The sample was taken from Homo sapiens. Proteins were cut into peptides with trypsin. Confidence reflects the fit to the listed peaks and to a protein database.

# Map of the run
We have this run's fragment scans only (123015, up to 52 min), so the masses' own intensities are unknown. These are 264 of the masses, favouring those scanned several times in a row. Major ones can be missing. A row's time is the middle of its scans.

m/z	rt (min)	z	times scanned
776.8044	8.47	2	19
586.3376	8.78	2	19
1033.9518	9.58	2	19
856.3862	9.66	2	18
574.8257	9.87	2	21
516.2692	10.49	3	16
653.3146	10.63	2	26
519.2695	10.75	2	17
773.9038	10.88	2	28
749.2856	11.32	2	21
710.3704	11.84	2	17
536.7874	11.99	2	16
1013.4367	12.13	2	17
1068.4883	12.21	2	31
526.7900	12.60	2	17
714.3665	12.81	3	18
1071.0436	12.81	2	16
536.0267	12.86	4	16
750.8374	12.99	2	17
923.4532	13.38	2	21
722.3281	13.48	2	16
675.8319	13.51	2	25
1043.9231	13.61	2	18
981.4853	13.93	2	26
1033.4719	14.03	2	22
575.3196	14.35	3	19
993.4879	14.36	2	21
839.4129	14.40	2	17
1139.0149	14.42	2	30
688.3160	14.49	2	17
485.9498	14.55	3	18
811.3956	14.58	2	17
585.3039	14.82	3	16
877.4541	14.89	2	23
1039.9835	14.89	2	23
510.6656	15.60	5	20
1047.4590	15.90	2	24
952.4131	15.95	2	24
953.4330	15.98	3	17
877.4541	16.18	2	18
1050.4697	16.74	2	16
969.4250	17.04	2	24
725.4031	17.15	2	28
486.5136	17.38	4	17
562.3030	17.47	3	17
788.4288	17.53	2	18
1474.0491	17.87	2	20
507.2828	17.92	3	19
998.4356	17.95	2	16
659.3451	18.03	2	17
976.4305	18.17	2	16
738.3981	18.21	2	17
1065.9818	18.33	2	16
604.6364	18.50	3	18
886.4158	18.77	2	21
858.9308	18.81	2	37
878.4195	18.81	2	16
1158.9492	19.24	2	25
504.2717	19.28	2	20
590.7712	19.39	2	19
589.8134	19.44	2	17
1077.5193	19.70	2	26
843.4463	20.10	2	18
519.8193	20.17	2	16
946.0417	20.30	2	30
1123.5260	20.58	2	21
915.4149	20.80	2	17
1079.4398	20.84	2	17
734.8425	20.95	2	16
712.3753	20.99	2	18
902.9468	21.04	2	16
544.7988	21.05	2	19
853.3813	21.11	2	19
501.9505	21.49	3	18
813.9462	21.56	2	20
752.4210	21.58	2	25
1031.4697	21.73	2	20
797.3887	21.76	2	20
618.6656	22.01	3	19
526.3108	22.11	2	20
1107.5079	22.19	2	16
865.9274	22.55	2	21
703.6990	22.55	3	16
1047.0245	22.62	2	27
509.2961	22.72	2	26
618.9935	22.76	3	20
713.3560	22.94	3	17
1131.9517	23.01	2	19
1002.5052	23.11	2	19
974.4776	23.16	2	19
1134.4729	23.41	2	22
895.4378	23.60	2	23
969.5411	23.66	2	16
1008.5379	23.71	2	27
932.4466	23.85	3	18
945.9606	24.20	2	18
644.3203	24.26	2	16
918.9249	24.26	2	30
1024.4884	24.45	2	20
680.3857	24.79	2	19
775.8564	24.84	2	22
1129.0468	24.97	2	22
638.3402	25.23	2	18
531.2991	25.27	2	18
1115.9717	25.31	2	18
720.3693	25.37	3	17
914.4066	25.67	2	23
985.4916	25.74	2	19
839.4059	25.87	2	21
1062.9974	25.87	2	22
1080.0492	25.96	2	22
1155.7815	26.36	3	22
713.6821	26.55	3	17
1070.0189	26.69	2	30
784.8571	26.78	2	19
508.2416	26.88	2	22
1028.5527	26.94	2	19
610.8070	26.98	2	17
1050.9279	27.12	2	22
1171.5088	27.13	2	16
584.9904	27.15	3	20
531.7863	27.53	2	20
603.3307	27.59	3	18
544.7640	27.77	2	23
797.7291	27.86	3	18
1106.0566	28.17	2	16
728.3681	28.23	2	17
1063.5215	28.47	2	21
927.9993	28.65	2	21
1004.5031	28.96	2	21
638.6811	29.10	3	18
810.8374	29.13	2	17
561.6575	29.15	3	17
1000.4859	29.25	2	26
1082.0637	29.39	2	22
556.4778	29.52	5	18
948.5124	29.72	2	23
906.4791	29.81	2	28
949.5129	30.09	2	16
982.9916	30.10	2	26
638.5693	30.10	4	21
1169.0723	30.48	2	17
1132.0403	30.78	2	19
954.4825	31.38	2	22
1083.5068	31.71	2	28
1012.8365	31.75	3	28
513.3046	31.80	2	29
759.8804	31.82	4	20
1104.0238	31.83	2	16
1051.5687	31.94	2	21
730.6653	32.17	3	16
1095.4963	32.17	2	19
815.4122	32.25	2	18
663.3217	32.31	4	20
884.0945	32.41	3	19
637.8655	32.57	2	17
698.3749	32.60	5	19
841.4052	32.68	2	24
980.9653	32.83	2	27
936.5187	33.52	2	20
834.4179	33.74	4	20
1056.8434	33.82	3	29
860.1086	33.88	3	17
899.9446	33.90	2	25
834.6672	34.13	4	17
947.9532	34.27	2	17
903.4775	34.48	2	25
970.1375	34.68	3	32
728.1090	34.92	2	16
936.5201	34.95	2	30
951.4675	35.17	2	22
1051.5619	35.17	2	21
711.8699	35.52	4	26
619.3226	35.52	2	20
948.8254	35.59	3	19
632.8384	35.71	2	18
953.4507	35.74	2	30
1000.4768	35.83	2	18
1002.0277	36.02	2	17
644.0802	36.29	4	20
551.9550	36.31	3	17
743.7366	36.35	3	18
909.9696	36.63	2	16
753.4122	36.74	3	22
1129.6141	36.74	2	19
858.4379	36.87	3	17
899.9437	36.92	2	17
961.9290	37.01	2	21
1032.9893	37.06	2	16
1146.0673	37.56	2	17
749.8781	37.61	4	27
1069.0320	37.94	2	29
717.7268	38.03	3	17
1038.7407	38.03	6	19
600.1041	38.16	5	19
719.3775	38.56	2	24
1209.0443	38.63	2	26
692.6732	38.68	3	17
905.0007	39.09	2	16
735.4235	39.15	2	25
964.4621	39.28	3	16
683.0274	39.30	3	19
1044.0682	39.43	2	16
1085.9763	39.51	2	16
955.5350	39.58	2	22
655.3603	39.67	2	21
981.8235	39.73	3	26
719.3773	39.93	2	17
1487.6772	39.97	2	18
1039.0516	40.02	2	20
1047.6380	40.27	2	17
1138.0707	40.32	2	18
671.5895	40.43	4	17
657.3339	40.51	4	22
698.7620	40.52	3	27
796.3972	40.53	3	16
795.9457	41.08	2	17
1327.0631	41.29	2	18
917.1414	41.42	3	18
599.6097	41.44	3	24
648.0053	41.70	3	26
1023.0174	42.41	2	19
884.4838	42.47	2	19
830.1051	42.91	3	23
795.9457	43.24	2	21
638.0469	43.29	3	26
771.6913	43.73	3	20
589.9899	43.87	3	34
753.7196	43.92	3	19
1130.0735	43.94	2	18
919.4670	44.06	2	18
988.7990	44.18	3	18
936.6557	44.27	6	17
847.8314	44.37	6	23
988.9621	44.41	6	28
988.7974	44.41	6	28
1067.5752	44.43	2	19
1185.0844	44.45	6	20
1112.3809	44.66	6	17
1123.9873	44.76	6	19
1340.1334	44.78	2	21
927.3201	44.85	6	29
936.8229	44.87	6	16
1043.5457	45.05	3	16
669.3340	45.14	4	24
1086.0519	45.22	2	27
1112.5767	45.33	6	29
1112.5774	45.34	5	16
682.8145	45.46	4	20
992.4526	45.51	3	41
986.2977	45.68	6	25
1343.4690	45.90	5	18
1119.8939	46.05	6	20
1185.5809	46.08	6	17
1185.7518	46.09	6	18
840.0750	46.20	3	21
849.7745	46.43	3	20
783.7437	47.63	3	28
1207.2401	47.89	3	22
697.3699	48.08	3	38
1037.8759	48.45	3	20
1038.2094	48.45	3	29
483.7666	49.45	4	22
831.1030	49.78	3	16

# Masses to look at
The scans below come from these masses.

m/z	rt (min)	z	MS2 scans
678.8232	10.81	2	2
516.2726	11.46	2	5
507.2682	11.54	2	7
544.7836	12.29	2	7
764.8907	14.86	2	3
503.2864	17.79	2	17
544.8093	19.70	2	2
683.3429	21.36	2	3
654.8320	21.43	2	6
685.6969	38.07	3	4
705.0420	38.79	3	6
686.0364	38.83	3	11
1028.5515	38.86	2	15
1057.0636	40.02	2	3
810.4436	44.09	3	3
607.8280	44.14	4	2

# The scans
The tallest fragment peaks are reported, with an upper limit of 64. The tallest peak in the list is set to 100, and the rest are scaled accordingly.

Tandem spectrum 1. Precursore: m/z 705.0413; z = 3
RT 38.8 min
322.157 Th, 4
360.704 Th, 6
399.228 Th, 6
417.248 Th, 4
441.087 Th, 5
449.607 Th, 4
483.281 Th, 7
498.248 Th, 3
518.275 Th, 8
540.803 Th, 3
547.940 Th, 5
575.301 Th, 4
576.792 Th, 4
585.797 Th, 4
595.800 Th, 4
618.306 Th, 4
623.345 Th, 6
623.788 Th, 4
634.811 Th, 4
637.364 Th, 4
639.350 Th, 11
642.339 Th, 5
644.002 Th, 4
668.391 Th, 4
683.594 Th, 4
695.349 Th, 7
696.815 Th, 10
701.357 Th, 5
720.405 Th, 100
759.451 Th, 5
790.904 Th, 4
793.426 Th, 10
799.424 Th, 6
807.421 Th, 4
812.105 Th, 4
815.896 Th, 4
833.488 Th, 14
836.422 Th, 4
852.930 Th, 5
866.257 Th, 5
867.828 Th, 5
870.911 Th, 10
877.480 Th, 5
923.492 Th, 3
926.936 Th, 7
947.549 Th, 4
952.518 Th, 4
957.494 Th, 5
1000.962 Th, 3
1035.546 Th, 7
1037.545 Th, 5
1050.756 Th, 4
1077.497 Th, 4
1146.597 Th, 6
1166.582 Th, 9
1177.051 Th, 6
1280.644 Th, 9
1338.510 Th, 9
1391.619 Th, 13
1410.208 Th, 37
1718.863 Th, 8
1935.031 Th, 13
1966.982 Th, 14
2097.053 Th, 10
Putative peptide: VFK[Carbamidomethyl]DVFLEMNIPYSVVR (very weak); or [Carbamidomethyl]-VFKDVFLEMNIPYSVVR (very weak); or VFKD[Carbamidomethyl]VFLEMNIPYSVVR (very weak)
Ion assignments under the best match:
y6(2+)	360.704
y7(2+)	417.248
b8(2+)	518.275
y10-17(2+)	595.800
y5	623.345
y6	720.405
b6	793.426
y7	833.488
y8	947.549
b8	1035.546
b9	1166.582
b10	1280.644

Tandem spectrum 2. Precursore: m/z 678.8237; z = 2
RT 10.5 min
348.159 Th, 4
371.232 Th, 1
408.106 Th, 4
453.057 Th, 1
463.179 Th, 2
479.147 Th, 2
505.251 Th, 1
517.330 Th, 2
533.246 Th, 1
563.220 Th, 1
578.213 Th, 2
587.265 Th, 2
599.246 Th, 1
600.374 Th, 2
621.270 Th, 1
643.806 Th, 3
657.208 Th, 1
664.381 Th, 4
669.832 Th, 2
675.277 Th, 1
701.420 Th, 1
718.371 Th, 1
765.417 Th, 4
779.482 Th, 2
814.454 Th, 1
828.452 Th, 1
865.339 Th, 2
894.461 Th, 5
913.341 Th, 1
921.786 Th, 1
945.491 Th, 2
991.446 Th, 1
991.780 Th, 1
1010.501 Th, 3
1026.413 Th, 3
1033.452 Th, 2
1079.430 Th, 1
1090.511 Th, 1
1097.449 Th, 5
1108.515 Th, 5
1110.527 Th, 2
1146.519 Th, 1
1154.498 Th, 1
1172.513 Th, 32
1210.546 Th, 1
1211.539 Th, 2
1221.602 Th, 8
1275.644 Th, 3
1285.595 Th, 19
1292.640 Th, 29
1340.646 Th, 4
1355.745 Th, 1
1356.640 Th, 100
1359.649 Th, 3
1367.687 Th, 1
Putative peptide: ALM[Dioxidation]DETM[Oxidation]KELK (strong)
Ion assignments:
b3	348.159
y3-18	371.232
int. M[Dioxidation]DE	408.106
b4	463.179
y8(2+)	505.251
y4	517.330
y5-64	600.374
y5	664.381
b6-18	675.277
y6-64	701.420
y6	765.417
y7	894.461
y8-64	945.491
b9-64	1033.452
b9-18	1079.430
b9	1097.449
y9-64	1108.515
y9-18	1154.498
y9	1172.513
b10	1210.546
b10 13C	1211.539
y10-64	1221.602
y10	1285.595
prec	1356.640

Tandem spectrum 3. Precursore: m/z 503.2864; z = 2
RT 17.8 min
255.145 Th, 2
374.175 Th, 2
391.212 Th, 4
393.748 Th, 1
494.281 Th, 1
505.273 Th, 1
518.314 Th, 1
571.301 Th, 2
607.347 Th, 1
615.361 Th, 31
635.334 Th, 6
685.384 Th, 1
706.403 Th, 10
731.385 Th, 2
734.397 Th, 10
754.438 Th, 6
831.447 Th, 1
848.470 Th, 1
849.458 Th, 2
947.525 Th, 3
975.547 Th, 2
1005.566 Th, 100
Putative peptide: SFRPFVPR (very strong)
Ion assignments:
y2-17	255.145
b3-17	374.175
b3	391.212
prec-18(2+)	494.281
y4	518.314
y5	615.361
b5	635.334
a6	706.403
b6	734.397
y6-17	754.438
b7	831.447
prec	1005.566

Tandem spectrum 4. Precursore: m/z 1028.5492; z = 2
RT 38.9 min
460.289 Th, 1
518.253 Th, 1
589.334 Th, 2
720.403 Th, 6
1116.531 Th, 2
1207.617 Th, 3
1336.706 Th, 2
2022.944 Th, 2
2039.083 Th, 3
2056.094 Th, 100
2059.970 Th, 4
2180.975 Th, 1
Putative peptide: VFKDVFLEMNIPYSVVR (strong)
Ion assignments:
y4	460.289
b5	589.334
y6	720.403
y10	1207.617
b11	1336.706
prec	2056.094

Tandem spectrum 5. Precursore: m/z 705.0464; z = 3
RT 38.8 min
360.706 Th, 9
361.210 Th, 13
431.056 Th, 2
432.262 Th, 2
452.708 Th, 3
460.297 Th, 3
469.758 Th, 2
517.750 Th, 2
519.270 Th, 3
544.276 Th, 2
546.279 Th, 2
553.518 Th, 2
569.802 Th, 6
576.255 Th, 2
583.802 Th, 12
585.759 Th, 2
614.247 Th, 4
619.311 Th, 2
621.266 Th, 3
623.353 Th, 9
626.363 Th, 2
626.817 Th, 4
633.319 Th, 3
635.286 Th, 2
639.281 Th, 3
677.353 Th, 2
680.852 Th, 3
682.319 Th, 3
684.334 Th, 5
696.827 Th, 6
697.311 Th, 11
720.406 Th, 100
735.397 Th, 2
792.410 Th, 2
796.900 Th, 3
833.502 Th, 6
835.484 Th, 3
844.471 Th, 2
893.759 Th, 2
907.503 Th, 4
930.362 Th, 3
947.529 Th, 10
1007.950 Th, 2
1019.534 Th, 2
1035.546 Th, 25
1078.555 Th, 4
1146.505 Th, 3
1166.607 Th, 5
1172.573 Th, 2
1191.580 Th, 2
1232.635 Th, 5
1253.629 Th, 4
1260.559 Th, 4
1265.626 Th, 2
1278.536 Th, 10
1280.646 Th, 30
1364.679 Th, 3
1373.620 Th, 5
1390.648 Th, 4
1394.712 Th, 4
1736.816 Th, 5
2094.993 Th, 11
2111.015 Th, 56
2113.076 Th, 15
Putative peptide: [Carbamidomethyl]-VFKDVFLEMNIPYSVVR (very weak); or VFK[Carbamidomethyl]DVFLEMNIPYSVVR (very weak)
Ion assignments under the best match:
y6(2+)	360.706
b3	432.262
y4	460.297
b9(2+)	583.802
y5	623.353
y6	720.406
y7	833.502
y8	947.529
b8	1035.546
y9	1078.555
b9	1166.607
b10	1280.646

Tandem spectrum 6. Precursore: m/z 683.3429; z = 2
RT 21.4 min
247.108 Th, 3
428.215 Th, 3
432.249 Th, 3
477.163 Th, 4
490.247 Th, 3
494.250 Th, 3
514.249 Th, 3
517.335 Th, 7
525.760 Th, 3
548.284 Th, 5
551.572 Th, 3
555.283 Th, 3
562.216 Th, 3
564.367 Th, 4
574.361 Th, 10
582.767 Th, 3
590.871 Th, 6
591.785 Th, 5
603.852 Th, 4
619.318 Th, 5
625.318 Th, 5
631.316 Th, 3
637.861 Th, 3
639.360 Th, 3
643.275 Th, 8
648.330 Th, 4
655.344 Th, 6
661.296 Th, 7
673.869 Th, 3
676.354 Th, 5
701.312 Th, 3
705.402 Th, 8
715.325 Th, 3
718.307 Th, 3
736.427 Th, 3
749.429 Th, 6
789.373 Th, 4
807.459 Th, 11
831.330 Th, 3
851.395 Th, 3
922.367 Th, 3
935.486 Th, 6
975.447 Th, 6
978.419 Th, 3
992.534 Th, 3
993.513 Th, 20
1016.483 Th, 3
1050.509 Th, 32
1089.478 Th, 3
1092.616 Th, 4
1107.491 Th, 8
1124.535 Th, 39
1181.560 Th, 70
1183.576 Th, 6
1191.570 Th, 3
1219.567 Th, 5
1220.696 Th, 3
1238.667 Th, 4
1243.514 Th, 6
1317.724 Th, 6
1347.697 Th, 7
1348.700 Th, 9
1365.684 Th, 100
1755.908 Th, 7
Putative peptide: ALMDETM[Carbamidomethyl]KELK (very weak); or ALMDE[Carbamidomethyl]TMKELK (very weak); or ALMDETMK[Carbamidomethyl]ELK (very weak); or ALMDETMKE[Carbamidomethyl]LK (very weak)
Ion assignments under the best match:
int. MDET	477.163
y4	517.335
y8(2+)	525.760
y9-17(2+)	582.767
b6-18	643.275
b6	661.296
y5	705.402
b7-18	831.330
y7	935.486
y8	1050.509
b9-17	1089.478
y9	1181.560
a10	1191.570
b10	1219.567
prec	1365.684

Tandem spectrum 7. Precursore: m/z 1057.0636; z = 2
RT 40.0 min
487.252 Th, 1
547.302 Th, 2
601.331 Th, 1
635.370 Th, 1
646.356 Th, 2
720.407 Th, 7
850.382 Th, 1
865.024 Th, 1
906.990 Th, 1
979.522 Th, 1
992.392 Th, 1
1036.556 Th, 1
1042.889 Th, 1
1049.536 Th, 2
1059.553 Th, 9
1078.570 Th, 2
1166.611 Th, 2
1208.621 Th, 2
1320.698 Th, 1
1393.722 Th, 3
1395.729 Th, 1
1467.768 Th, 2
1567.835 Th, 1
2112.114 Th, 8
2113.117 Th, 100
Putative peptide: [Carbamidomethyl]-VFKDVFLEMNIPYSVVR (very weak); or VFK[Carbamidomethyl]DVFLEMNIPYSVVR (very weak); or VFKD[Carbamidomethyl]VFLEMNIPYSVVR (very weak)
Ion assignments under the best match:
b5	646.356
y6	720.407
y9	1078.570
y11	1320.698
b11	1393.722
y12	1467.768
prec	2113.117

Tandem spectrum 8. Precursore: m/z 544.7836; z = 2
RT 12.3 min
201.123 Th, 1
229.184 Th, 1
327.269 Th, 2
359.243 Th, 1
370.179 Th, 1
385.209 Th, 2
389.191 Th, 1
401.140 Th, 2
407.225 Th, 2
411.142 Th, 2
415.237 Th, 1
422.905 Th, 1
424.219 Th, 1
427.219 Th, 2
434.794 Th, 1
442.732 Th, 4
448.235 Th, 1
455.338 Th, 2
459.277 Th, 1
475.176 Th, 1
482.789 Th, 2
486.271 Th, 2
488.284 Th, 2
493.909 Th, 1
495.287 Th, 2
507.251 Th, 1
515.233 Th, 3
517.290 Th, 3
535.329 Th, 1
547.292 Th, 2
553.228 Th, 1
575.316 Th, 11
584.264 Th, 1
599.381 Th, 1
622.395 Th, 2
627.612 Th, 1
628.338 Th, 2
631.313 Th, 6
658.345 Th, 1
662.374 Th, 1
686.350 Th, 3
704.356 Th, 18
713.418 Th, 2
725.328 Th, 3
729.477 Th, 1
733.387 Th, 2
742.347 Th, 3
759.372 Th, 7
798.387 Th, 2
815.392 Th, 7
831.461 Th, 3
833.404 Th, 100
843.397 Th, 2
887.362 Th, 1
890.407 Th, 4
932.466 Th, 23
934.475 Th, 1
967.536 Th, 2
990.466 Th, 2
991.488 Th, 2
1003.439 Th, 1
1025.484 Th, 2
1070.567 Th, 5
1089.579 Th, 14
Putative peptide: [Carbamidomethyl]-VVEESELAR (weak)
Ion assignments:
y3	359.243
b3	385.209
y4	488.284
y5	575.316
y6-18	686.350
y6	704.356
y7-18	815.392
y7	833.404
b7	843.397
y8	932.466

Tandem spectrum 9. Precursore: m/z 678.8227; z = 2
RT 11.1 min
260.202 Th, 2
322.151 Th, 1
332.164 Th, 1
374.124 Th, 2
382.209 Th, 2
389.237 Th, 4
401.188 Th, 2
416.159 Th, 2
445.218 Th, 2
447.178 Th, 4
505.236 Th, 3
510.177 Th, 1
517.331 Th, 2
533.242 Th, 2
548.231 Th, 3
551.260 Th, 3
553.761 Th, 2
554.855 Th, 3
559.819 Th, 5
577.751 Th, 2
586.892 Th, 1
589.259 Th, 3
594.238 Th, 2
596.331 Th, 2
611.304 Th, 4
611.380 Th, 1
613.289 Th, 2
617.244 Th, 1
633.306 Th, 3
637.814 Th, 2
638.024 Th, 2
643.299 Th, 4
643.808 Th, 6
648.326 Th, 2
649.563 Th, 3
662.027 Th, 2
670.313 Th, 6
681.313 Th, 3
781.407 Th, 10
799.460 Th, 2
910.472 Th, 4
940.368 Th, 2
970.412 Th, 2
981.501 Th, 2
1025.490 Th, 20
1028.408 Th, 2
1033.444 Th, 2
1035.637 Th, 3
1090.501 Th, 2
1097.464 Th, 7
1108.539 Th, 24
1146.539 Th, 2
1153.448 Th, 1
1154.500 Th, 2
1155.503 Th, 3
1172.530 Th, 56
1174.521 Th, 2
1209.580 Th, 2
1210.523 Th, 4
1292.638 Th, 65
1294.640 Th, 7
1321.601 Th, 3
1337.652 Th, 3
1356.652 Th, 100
The same precursor as scan 2. A modification may sit on another residue here, which would move the fragments between the two sites. Shared peaks include scan 2's b9, b10, y4 and y9.
Putative peptide: ALM[Oxidation]DETM[Dioxidation]KELK (strong)
Ion assignments:
y2	260.202
b3	332.164
y6-18(2+)	382.209
y3	389.237
y4	517.331
y9-18(2+)	577.751
y10-64(2+)	611.304
y10(2+)	643.299
prec-17(2+)	670.313
y6	781.407
y7	910.472
y8	1025.490
b9-64	1033.444
b9	1097.464
b10-64	1146.539
y9-18	1154.500
y9-17	1155.503
y9	1172.530
b10	1210.523

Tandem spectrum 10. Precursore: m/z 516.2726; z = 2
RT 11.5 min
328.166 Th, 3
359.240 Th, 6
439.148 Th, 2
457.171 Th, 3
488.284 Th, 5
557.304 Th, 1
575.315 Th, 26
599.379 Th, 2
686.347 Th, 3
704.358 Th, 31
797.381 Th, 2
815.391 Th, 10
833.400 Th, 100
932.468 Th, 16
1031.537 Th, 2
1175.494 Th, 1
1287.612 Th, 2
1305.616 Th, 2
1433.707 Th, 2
Putative peptide: VVEESELAR (very strong)
Ion assignments:
y3	359.240
y4	488.284
y5-18	557.304
y5	575.315
y6-18	686.347
y6	704.358
y7-18	815.391
y7	833.400
y8	932.468
prec	1031.537

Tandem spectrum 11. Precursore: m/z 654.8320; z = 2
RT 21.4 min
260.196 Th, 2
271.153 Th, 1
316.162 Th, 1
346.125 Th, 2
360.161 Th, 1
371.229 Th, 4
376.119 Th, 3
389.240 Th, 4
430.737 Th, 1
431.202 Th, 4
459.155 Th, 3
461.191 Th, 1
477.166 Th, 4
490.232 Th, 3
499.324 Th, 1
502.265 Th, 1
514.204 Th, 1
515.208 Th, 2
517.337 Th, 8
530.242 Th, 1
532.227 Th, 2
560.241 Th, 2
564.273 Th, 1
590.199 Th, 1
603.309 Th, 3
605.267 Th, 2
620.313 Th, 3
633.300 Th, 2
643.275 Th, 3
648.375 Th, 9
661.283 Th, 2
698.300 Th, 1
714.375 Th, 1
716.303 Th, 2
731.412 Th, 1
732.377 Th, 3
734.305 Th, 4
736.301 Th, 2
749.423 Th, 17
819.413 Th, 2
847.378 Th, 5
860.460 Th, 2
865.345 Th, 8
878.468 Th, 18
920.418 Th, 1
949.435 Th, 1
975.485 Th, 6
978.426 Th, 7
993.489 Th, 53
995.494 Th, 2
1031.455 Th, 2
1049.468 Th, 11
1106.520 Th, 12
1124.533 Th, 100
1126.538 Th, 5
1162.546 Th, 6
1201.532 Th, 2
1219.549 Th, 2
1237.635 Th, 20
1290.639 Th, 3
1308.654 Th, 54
Relative to scan 9, this peptide measures about 47.98 Da lighter. The peaks in common include scan 9's y2, y3 and y4. Moved by the same mass: scan 9's b9 to 1049.468, b10 to 1162.546, y9 to 1124.533.
Putative peptide: ALMDETMKELK (very strong)
Ion assignments:
y2	260.196
int. DET	346.125
int. LMD	360.161
y3-18	371.229
int. MDE	376.119
y3	389.240
y7-18(2+)	430.737
b4	431.202
int. MDET	477.166
int. ETMK	490.232
y4-18	499.324
y4	517.337
b5	560.241
b6-18	643.275
y5	648.375
b6	661.283
y6-18	731.412
y6	749.423
y7-18	860.460
y7	878.468
b8	920.418
y8-18	975.485
y8	993.489
b9-18	1031.455
b9	1049.468
y9-18	1106.520
y9	1124.533
b10	1162.546
y10	1237.635
prec	1308.654

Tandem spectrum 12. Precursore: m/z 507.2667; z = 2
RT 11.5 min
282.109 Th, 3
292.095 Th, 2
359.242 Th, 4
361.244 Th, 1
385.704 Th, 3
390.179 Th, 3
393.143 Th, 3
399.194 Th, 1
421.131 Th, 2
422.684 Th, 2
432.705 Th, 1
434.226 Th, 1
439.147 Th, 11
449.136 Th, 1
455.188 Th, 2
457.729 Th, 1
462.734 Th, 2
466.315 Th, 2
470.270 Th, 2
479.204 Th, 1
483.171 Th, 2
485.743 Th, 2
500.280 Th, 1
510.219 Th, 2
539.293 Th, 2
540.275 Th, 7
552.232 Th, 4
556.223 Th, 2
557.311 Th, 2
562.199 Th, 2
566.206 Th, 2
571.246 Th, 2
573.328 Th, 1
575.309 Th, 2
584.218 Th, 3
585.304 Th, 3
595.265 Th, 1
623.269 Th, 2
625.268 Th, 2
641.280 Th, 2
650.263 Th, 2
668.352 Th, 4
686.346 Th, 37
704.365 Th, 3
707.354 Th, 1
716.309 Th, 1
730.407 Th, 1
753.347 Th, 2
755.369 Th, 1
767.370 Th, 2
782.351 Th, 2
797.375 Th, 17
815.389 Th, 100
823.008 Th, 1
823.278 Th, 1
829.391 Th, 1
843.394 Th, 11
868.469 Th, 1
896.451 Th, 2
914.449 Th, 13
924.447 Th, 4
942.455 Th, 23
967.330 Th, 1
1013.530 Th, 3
Putative peptide: none found

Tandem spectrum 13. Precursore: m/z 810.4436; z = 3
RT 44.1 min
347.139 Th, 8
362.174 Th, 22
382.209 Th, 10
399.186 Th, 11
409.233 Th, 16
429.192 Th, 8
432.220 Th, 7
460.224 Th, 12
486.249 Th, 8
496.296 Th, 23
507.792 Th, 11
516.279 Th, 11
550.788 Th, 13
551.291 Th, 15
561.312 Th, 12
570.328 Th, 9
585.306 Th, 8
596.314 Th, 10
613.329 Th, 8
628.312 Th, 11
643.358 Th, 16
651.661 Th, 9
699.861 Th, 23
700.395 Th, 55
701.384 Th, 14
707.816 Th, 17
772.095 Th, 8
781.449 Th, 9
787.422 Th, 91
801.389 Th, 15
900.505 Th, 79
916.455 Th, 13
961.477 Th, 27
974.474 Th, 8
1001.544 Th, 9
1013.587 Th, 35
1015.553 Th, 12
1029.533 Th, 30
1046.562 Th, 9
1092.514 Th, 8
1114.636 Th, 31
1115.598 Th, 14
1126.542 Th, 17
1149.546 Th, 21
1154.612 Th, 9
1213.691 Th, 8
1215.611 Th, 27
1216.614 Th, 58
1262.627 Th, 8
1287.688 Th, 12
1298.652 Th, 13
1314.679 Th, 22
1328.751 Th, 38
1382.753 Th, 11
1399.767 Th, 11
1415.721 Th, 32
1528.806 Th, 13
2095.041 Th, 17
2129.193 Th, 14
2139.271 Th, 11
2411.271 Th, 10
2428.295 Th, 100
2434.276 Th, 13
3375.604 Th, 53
Putative peptide: N[Deamidated]GKVGLSGMAIADVTLLSGFHALR at M+1 (strong)
Ion assignments:
int. SGMA	347.139
b4-18	382.209
y4	496.296
b12(2+)	550.788
b12(2+) 13C	551.291
b6	570.328
y5	643.358
b15-17(2+)	699.861
y6	700.395
y7	787.422
y8	900.505
b10	916.455
a11	1001.544
y9	1013.587
b11	1029.533
y10	1114.636
y11	1213.691
b13	1215.611
b13 13C	1216.614
b14	1314.679
y12	1328.751
y13-17	1382.753
y13	1399.767
b15	1415.721
b16	1528.806
prec	2428.295

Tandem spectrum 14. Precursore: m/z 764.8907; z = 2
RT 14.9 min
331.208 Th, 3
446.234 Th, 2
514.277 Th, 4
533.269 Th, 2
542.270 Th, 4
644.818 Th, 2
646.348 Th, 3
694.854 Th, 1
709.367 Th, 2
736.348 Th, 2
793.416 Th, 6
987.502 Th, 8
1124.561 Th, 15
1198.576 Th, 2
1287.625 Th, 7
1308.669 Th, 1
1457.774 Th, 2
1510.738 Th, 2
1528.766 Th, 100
Putative peptide: AAVYHH[Carbamidomethyl]FISDGVR (strong)
Ion assignments:
y3	331.208
y4	446.234
a5	514.277
y5	533.269
b5	542.270
y6	646.348
b6	736.348
y7	793.416
y8	987.502
y9	1124.561
b10	1198.576
y10	1287.625
prec	1528.766

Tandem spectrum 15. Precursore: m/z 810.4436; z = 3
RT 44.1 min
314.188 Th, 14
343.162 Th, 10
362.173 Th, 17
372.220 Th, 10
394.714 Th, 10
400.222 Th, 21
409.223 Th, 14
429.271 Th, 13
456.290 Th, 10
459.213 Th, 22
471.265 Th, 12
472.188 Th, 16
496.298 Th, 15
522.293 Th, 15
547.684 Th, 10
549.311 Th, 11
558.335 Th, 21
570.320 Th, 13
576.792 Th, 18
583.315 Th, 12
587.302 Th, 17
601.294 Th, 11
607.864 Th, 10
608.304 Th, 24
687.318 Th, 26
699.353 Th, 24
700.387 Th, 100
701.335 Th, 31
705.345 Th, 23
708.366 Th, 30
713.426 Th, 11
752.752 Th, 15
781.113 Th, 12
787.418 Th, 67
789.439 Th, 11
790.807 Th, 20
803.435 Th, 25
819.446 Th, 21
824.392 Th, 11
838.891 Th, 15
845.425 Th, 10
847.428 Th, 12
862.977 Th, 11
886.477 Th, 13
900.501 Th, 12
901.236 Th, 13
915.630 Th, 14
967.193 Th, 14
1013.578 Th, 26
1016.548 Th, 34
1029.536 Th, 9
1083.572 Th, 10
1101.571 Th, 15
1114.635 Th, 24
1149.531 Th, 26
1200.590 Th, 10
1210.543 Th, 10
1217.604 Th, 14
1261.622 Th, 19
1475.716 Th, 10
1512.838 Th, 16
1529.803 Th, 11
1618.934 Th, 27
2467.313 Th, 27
Putative peptide: N[Deamidated]GKVGLSGMAIADVTLLSGFHALR at M+1 (strong)
Ion assignments:
a4	372.220
b4	400.222
y4	496.298
y10-17(2+)	549.311
b6	570.320
b13(2+)	608.304
b15-18(2+)	699.353
y6	700.387
b15(2+)	708.366
y22(3+)	752.752
y7	787.418
y17(2+)	886.477
y8	900.501
y9	1013.578
b11	1029.536
y10	1114.635
y14	1512.838

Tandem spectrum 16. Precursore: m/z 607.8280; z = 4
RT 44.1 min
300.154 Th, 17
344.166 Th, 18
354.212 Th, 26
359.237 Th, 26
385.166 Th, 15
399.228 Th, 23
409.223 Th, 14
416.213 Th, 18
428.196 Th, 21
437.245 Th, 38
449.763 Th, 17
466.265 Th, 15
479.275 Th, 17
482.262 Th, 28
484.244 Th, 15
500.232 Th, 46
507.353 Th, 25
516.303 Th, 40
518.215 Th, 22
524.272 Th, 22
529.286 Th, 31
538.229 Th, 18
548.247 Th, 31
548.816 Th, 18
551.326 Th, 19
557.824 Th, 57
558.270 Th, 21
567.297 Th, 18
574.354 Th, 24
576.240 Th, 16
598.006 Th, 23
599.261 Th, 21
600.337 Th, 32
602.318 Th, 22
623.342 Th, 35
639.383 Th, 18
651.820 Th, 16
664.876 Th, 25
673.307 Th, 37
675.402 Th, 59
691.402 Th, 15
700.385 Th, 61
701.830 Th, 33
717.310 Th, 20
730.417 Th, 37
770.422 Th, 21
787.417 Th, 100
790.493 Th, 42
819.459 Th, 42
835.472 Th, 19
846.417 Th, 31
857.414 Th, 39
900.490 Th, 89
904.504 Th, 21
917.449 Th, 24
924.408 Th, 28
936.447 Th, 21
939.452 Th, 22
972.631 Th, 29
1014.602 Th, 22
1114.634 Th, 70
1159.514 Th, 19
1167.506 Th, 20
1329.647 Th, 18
Putative peptide: N[Deamidated]GKVGLSGMAIADVTLLSGFHALR (weak)
Ion assignments:
int. IAD	300.154
y3	359.237
y4-17	479.275
y10-18(2+)	548.816
y10(2+)	557.824
y12(2+)	664.876
y6	700.385
y7	787.417
y8	900.490
y10	1114.634

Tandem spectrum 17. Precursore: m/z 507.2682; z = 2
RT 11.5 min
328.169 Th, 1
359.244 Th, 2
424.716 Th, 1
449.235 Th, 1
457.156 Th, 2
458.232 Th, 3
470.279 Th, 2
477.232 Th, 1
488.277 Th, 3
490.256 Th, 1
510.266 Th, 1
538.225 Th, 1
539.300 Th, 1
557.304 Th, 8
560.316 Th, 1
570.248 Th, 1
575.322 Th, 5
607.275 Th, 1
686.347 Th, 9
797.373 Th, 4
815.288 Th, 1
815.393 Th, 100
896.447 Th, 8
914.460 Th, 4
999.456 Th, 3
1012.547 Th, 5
Putative peptide: VVEES[Dehydrated]ELAR (weak); or VVEE[Dehydrated]SELAR (very weak); or VVEESE[Dehydrated]LAR (very weak)
Ion assignments under the best match:
y3	359.244
int. EES[Dehydrated]E	457.156
y4-18	470.279
y4	488.277
y5-18	539.300
y5	557.304
y6	686.347
y7-18	797.373
y7	815.393
y8-18	896.447
y8	914.460

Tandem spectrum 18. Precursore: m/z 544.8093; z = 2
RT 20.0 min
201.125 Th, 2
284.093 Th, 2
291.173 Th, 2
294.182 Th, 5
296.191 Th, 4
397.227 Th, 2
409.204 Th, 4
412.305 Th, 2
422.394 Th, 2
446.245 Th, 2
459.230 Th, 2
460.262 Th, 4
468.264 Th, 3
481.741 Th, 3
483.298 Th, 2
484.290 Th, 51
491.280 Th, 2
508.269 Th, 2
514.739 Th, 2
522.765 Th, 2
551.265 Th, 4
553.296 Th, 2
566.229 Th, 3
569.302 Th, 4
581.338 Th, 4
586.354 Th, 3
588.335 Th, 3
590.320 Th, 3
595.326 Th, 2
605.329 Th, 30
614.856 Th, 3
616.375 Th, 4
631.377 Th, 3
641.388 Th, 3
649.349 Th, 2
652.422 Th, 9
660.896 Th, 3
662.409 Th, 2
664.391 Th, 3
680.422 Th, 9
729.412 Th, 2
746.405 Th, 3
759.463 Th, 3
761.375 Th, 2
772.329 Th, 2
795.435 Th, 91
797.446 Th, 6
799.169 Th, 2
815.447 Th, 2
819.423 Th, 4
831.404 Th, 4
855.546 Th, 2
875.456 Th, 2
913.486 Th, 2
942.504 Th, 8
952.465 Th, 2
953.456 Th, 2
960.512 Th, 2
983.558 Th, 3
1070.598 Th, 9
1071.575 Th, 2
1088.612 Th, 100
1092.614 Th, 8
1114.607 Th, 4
Putative peptide: LRVDPVN[Deamidated]FK (very strong)
Ion assignments:
b5(2+)	291.173
y2	294.182
y3	409.204
b4	484.290
y4	508.269
b5	581.338
y5	605.329
b6-18	662.409
b6	680.422
b7	795.435
y7	819.423
b8	942.504
prec	1088.612

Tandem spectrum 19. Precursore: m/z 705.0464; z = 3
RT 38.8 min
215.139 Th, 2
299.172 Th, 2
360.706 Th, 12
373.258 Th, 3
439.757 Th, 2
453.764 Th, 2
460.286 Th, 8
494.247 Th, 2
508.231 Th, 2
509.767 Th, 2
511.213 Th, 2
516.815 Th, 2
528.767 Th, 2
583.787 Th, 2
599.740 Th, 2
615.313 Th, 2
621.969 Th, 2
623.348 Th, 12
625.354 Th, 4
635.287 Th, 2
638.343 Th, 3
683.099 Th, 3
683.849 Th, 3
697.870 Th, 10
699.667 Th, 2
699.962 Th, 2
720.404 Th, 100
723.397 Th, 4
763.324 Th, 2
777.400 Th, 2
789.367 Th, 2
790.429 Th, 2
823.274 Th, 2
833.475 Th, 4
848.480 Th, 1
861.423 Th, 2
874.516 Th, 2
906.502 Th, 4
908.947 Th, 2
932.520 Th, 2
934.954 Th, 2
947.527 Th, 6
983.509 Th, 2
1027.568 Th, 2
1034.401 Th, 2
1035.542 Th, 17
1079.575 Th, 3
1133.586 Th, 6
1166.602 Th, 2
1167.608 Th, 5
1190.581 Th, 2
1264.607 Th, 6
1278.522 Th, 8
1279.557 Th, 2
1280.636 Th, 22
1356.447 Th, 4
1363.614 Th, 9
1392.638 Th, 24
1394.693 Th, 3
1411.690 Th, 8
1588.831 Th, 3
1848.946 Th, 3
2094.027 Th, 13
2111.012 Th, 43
Putative peptide: [Carbamidomethyl]-VFKDVFLEMNIPYSVVR (very weak); or VFK[Carbamidomethyl]DVFLEMNIPYSVVR (very weak); or VFKD[Carbamidomethyl]VFLEMNIPYSVVR (very weak)
Ion assignments under the best match:
y6(2+)	360.706
y3	373.258
b7(2+)	453.764
y4	460.286
b8-17(2+)	509.767
y5	623.348
y6	720.404
y7	833.475
b7	906.502
y8	947.527
b8	1035.542
b9	1166.602
y10-17	1190.581
b10	1280.636

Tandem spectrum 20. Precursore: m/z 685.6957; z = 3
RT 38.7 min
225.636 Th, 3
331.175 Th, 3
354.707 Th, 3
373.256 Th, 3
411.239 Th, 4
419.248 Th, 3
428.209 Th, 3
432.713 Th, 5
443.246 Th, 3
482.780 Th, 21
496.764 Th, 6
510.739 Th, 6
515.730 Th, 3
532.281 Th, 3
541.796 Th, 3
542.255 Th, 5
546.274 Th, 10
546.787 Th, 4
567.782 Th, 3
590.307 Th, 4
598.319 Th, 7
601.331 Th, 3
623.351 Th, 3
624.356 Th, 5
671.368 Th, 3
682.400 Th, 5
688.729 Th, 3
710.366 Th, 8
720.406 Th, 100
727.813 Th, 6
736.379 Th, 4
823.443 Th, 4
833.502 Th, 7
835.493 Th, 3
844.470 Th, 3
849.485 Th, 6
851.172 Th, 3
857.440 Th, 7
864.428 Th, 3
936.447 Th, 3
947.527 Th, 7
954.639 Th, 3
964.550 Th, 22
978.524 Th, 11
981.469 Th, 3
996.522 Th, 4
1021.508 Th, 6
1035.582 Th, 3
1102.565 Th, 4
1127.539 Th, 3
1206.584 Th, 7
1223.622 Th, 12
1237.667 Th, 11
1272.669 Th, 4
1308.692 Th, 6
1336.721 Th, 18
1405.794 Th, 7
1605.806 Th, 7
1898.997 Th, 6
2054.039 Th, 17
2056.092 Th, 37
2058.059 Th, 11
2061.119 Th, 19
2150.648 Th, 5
Putative peptide: VFKDVFLEM[Oxidation]N[Ammonia-loss]IPYSVVR (weak)
Ion assignments:
y3	373.256
y5	623.351
y6	720.406
b7	849.485
b8	978.524
y10	1206.584

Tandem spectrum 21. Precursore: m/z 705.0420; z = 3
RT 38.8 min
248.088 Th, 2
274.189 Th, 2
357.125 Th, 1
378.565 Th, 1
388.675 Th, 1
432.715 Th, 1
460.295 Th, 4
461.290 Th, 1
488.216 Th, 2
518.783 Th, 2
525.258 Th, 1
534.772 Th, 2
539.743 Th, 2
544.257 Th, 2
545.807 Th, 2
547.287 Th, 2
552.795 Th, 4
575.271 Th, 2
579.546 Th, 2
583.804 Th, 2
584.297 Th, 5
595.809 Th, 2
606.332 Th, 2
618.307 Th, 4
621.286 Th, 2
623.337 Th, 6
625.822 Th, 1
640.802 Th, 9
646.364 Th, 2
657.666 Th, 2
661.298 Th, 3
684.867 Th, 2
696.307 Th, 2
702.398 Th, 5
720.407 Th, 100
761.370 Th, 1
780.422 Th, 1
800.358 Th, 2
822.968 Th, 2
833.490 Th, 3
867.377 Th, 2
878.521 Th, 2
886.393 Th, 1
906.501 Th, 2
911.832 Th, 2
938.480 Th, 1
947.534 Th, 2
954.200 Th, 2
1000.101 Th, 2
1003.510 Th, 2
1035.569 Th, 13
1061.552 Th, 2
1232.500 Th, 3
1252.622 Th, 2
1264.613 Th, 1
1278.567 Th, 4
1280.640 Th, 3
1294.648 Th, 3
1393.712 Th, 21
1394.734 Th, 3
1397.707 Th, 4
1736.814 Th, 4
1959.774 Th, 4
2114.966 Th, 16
Putative peptide: [Carbamidomethyl]-VFKDVFLEMNIPYSVVR (very weak); or VFK[Carbamidomethyl]DVFLEMNIPYSVVR (very weak); or VFKD[Carbamidomethyl]VFLEMNIPYSVVR (very weak)
Ion assignments under the best match:
y2	274.189
y4	460.295
int. LEMN	488.216
b4	547.287
b9(2+)	583.804
y10-17(2+)	595.809
y5-17	606.332
b5	646.364
y6-18	702.398
y6	720.407
y7	833.490
a7	878.521
b7	906.501
y8	947.534
b8	1035.569
y9-17	1061.552
b10	1280.640
b11	1393.712

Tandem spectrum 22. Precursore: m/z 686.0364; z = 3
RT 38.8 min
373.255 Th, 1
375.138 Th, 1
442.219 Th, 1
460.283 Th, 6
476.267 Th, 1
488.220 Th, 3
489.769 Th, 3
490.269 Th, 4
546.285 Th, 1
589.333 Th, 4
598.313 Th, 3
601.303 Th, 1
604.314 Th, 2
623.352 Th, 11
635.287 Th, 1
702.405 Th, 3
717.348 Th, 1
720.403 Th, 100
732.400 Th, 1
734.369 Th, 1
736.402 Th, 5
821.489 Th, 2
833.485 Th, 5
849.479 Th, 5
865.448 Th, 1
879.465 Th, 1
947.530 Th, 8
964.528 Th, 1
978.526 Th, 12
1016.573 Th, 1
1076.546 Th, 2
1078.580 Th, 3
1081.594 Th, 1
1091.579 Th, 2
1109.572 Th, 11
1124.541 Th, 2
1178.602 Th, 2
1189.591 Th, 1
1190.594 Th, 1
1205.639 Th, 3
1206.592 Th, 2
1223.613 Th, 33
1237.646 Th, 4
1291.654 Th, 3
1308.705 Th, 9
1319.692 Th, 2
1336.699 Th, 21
The same neutral mass as scan 4, in a different charge state and at about the same time. The peaks in common include that scan's b5, b11, y4 and y6.
Putative peptide: VFKDVFLEMNIPYSVVR (very strong)
Ion assignments:
y3	373.255
y4	460.283
int. LEMN	488.220
b8(2+)	489.769
b4	490.269
b9-18(2+)	546.285
b5	589.333
y10(2+)	604.314
y5	623.352
y6	720.403
b6	736.402
a7	821.489
y7	833.485
b7	849.479
y8	947.530
b8	978.526
y9	1078.580
b9	1109.572
y10-18	1189.591
y10-17	1190.594
b10-17	1206.592
b10	1223.613
a11	1308.705
b11	1336.699

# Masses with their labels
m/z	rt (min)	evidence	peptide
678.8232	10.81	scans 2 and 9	ALM[Dioxidation]DETM[Oxidation]KELK
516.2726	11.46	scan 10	VVEESELAR
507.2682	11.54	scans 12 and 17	VVEES[Dehydrated]ELAR (site uncertain)
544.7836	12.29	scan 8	[Carbamidomethyl]-VVEESELAR (only a guess)
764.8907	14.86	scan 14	AAVYHH[Carbamidomethyl]FISDGVR
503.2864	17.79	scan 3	SFRPFVPR
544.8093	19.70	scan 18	LRVDPVN[Deamidated]FK
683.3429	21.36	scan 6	ALMDETM[Carbamidomethyl]KELK (only a guess)
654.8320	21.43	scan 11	ALMDETMKELK
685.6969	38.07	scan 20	VFKDVFLEM[Oxidation]N[Ammonia-loss]IPYSVVR (only a guess)
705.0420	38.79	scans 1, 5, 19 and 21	[Carbamidomethyl]-VFKDVFLEMNIPYSVVR (only a guess)
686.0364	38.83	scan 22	VFKDVFLEMNIPYSVVR
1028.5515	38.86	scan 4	VFKDVFLEMNIPYSVVR
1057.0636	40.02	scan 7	[Carbamidomethyl]-VFKDVFLEMNIPYSVVR (only a guess)
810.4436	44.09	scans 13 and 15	N[Deamidated]GKVGLSGMAIADVTLLSGFHALR at M+1
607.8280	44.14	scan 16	N[Deamidated]GKVGLSGMAIADVTLLSGFHALR (only a guess)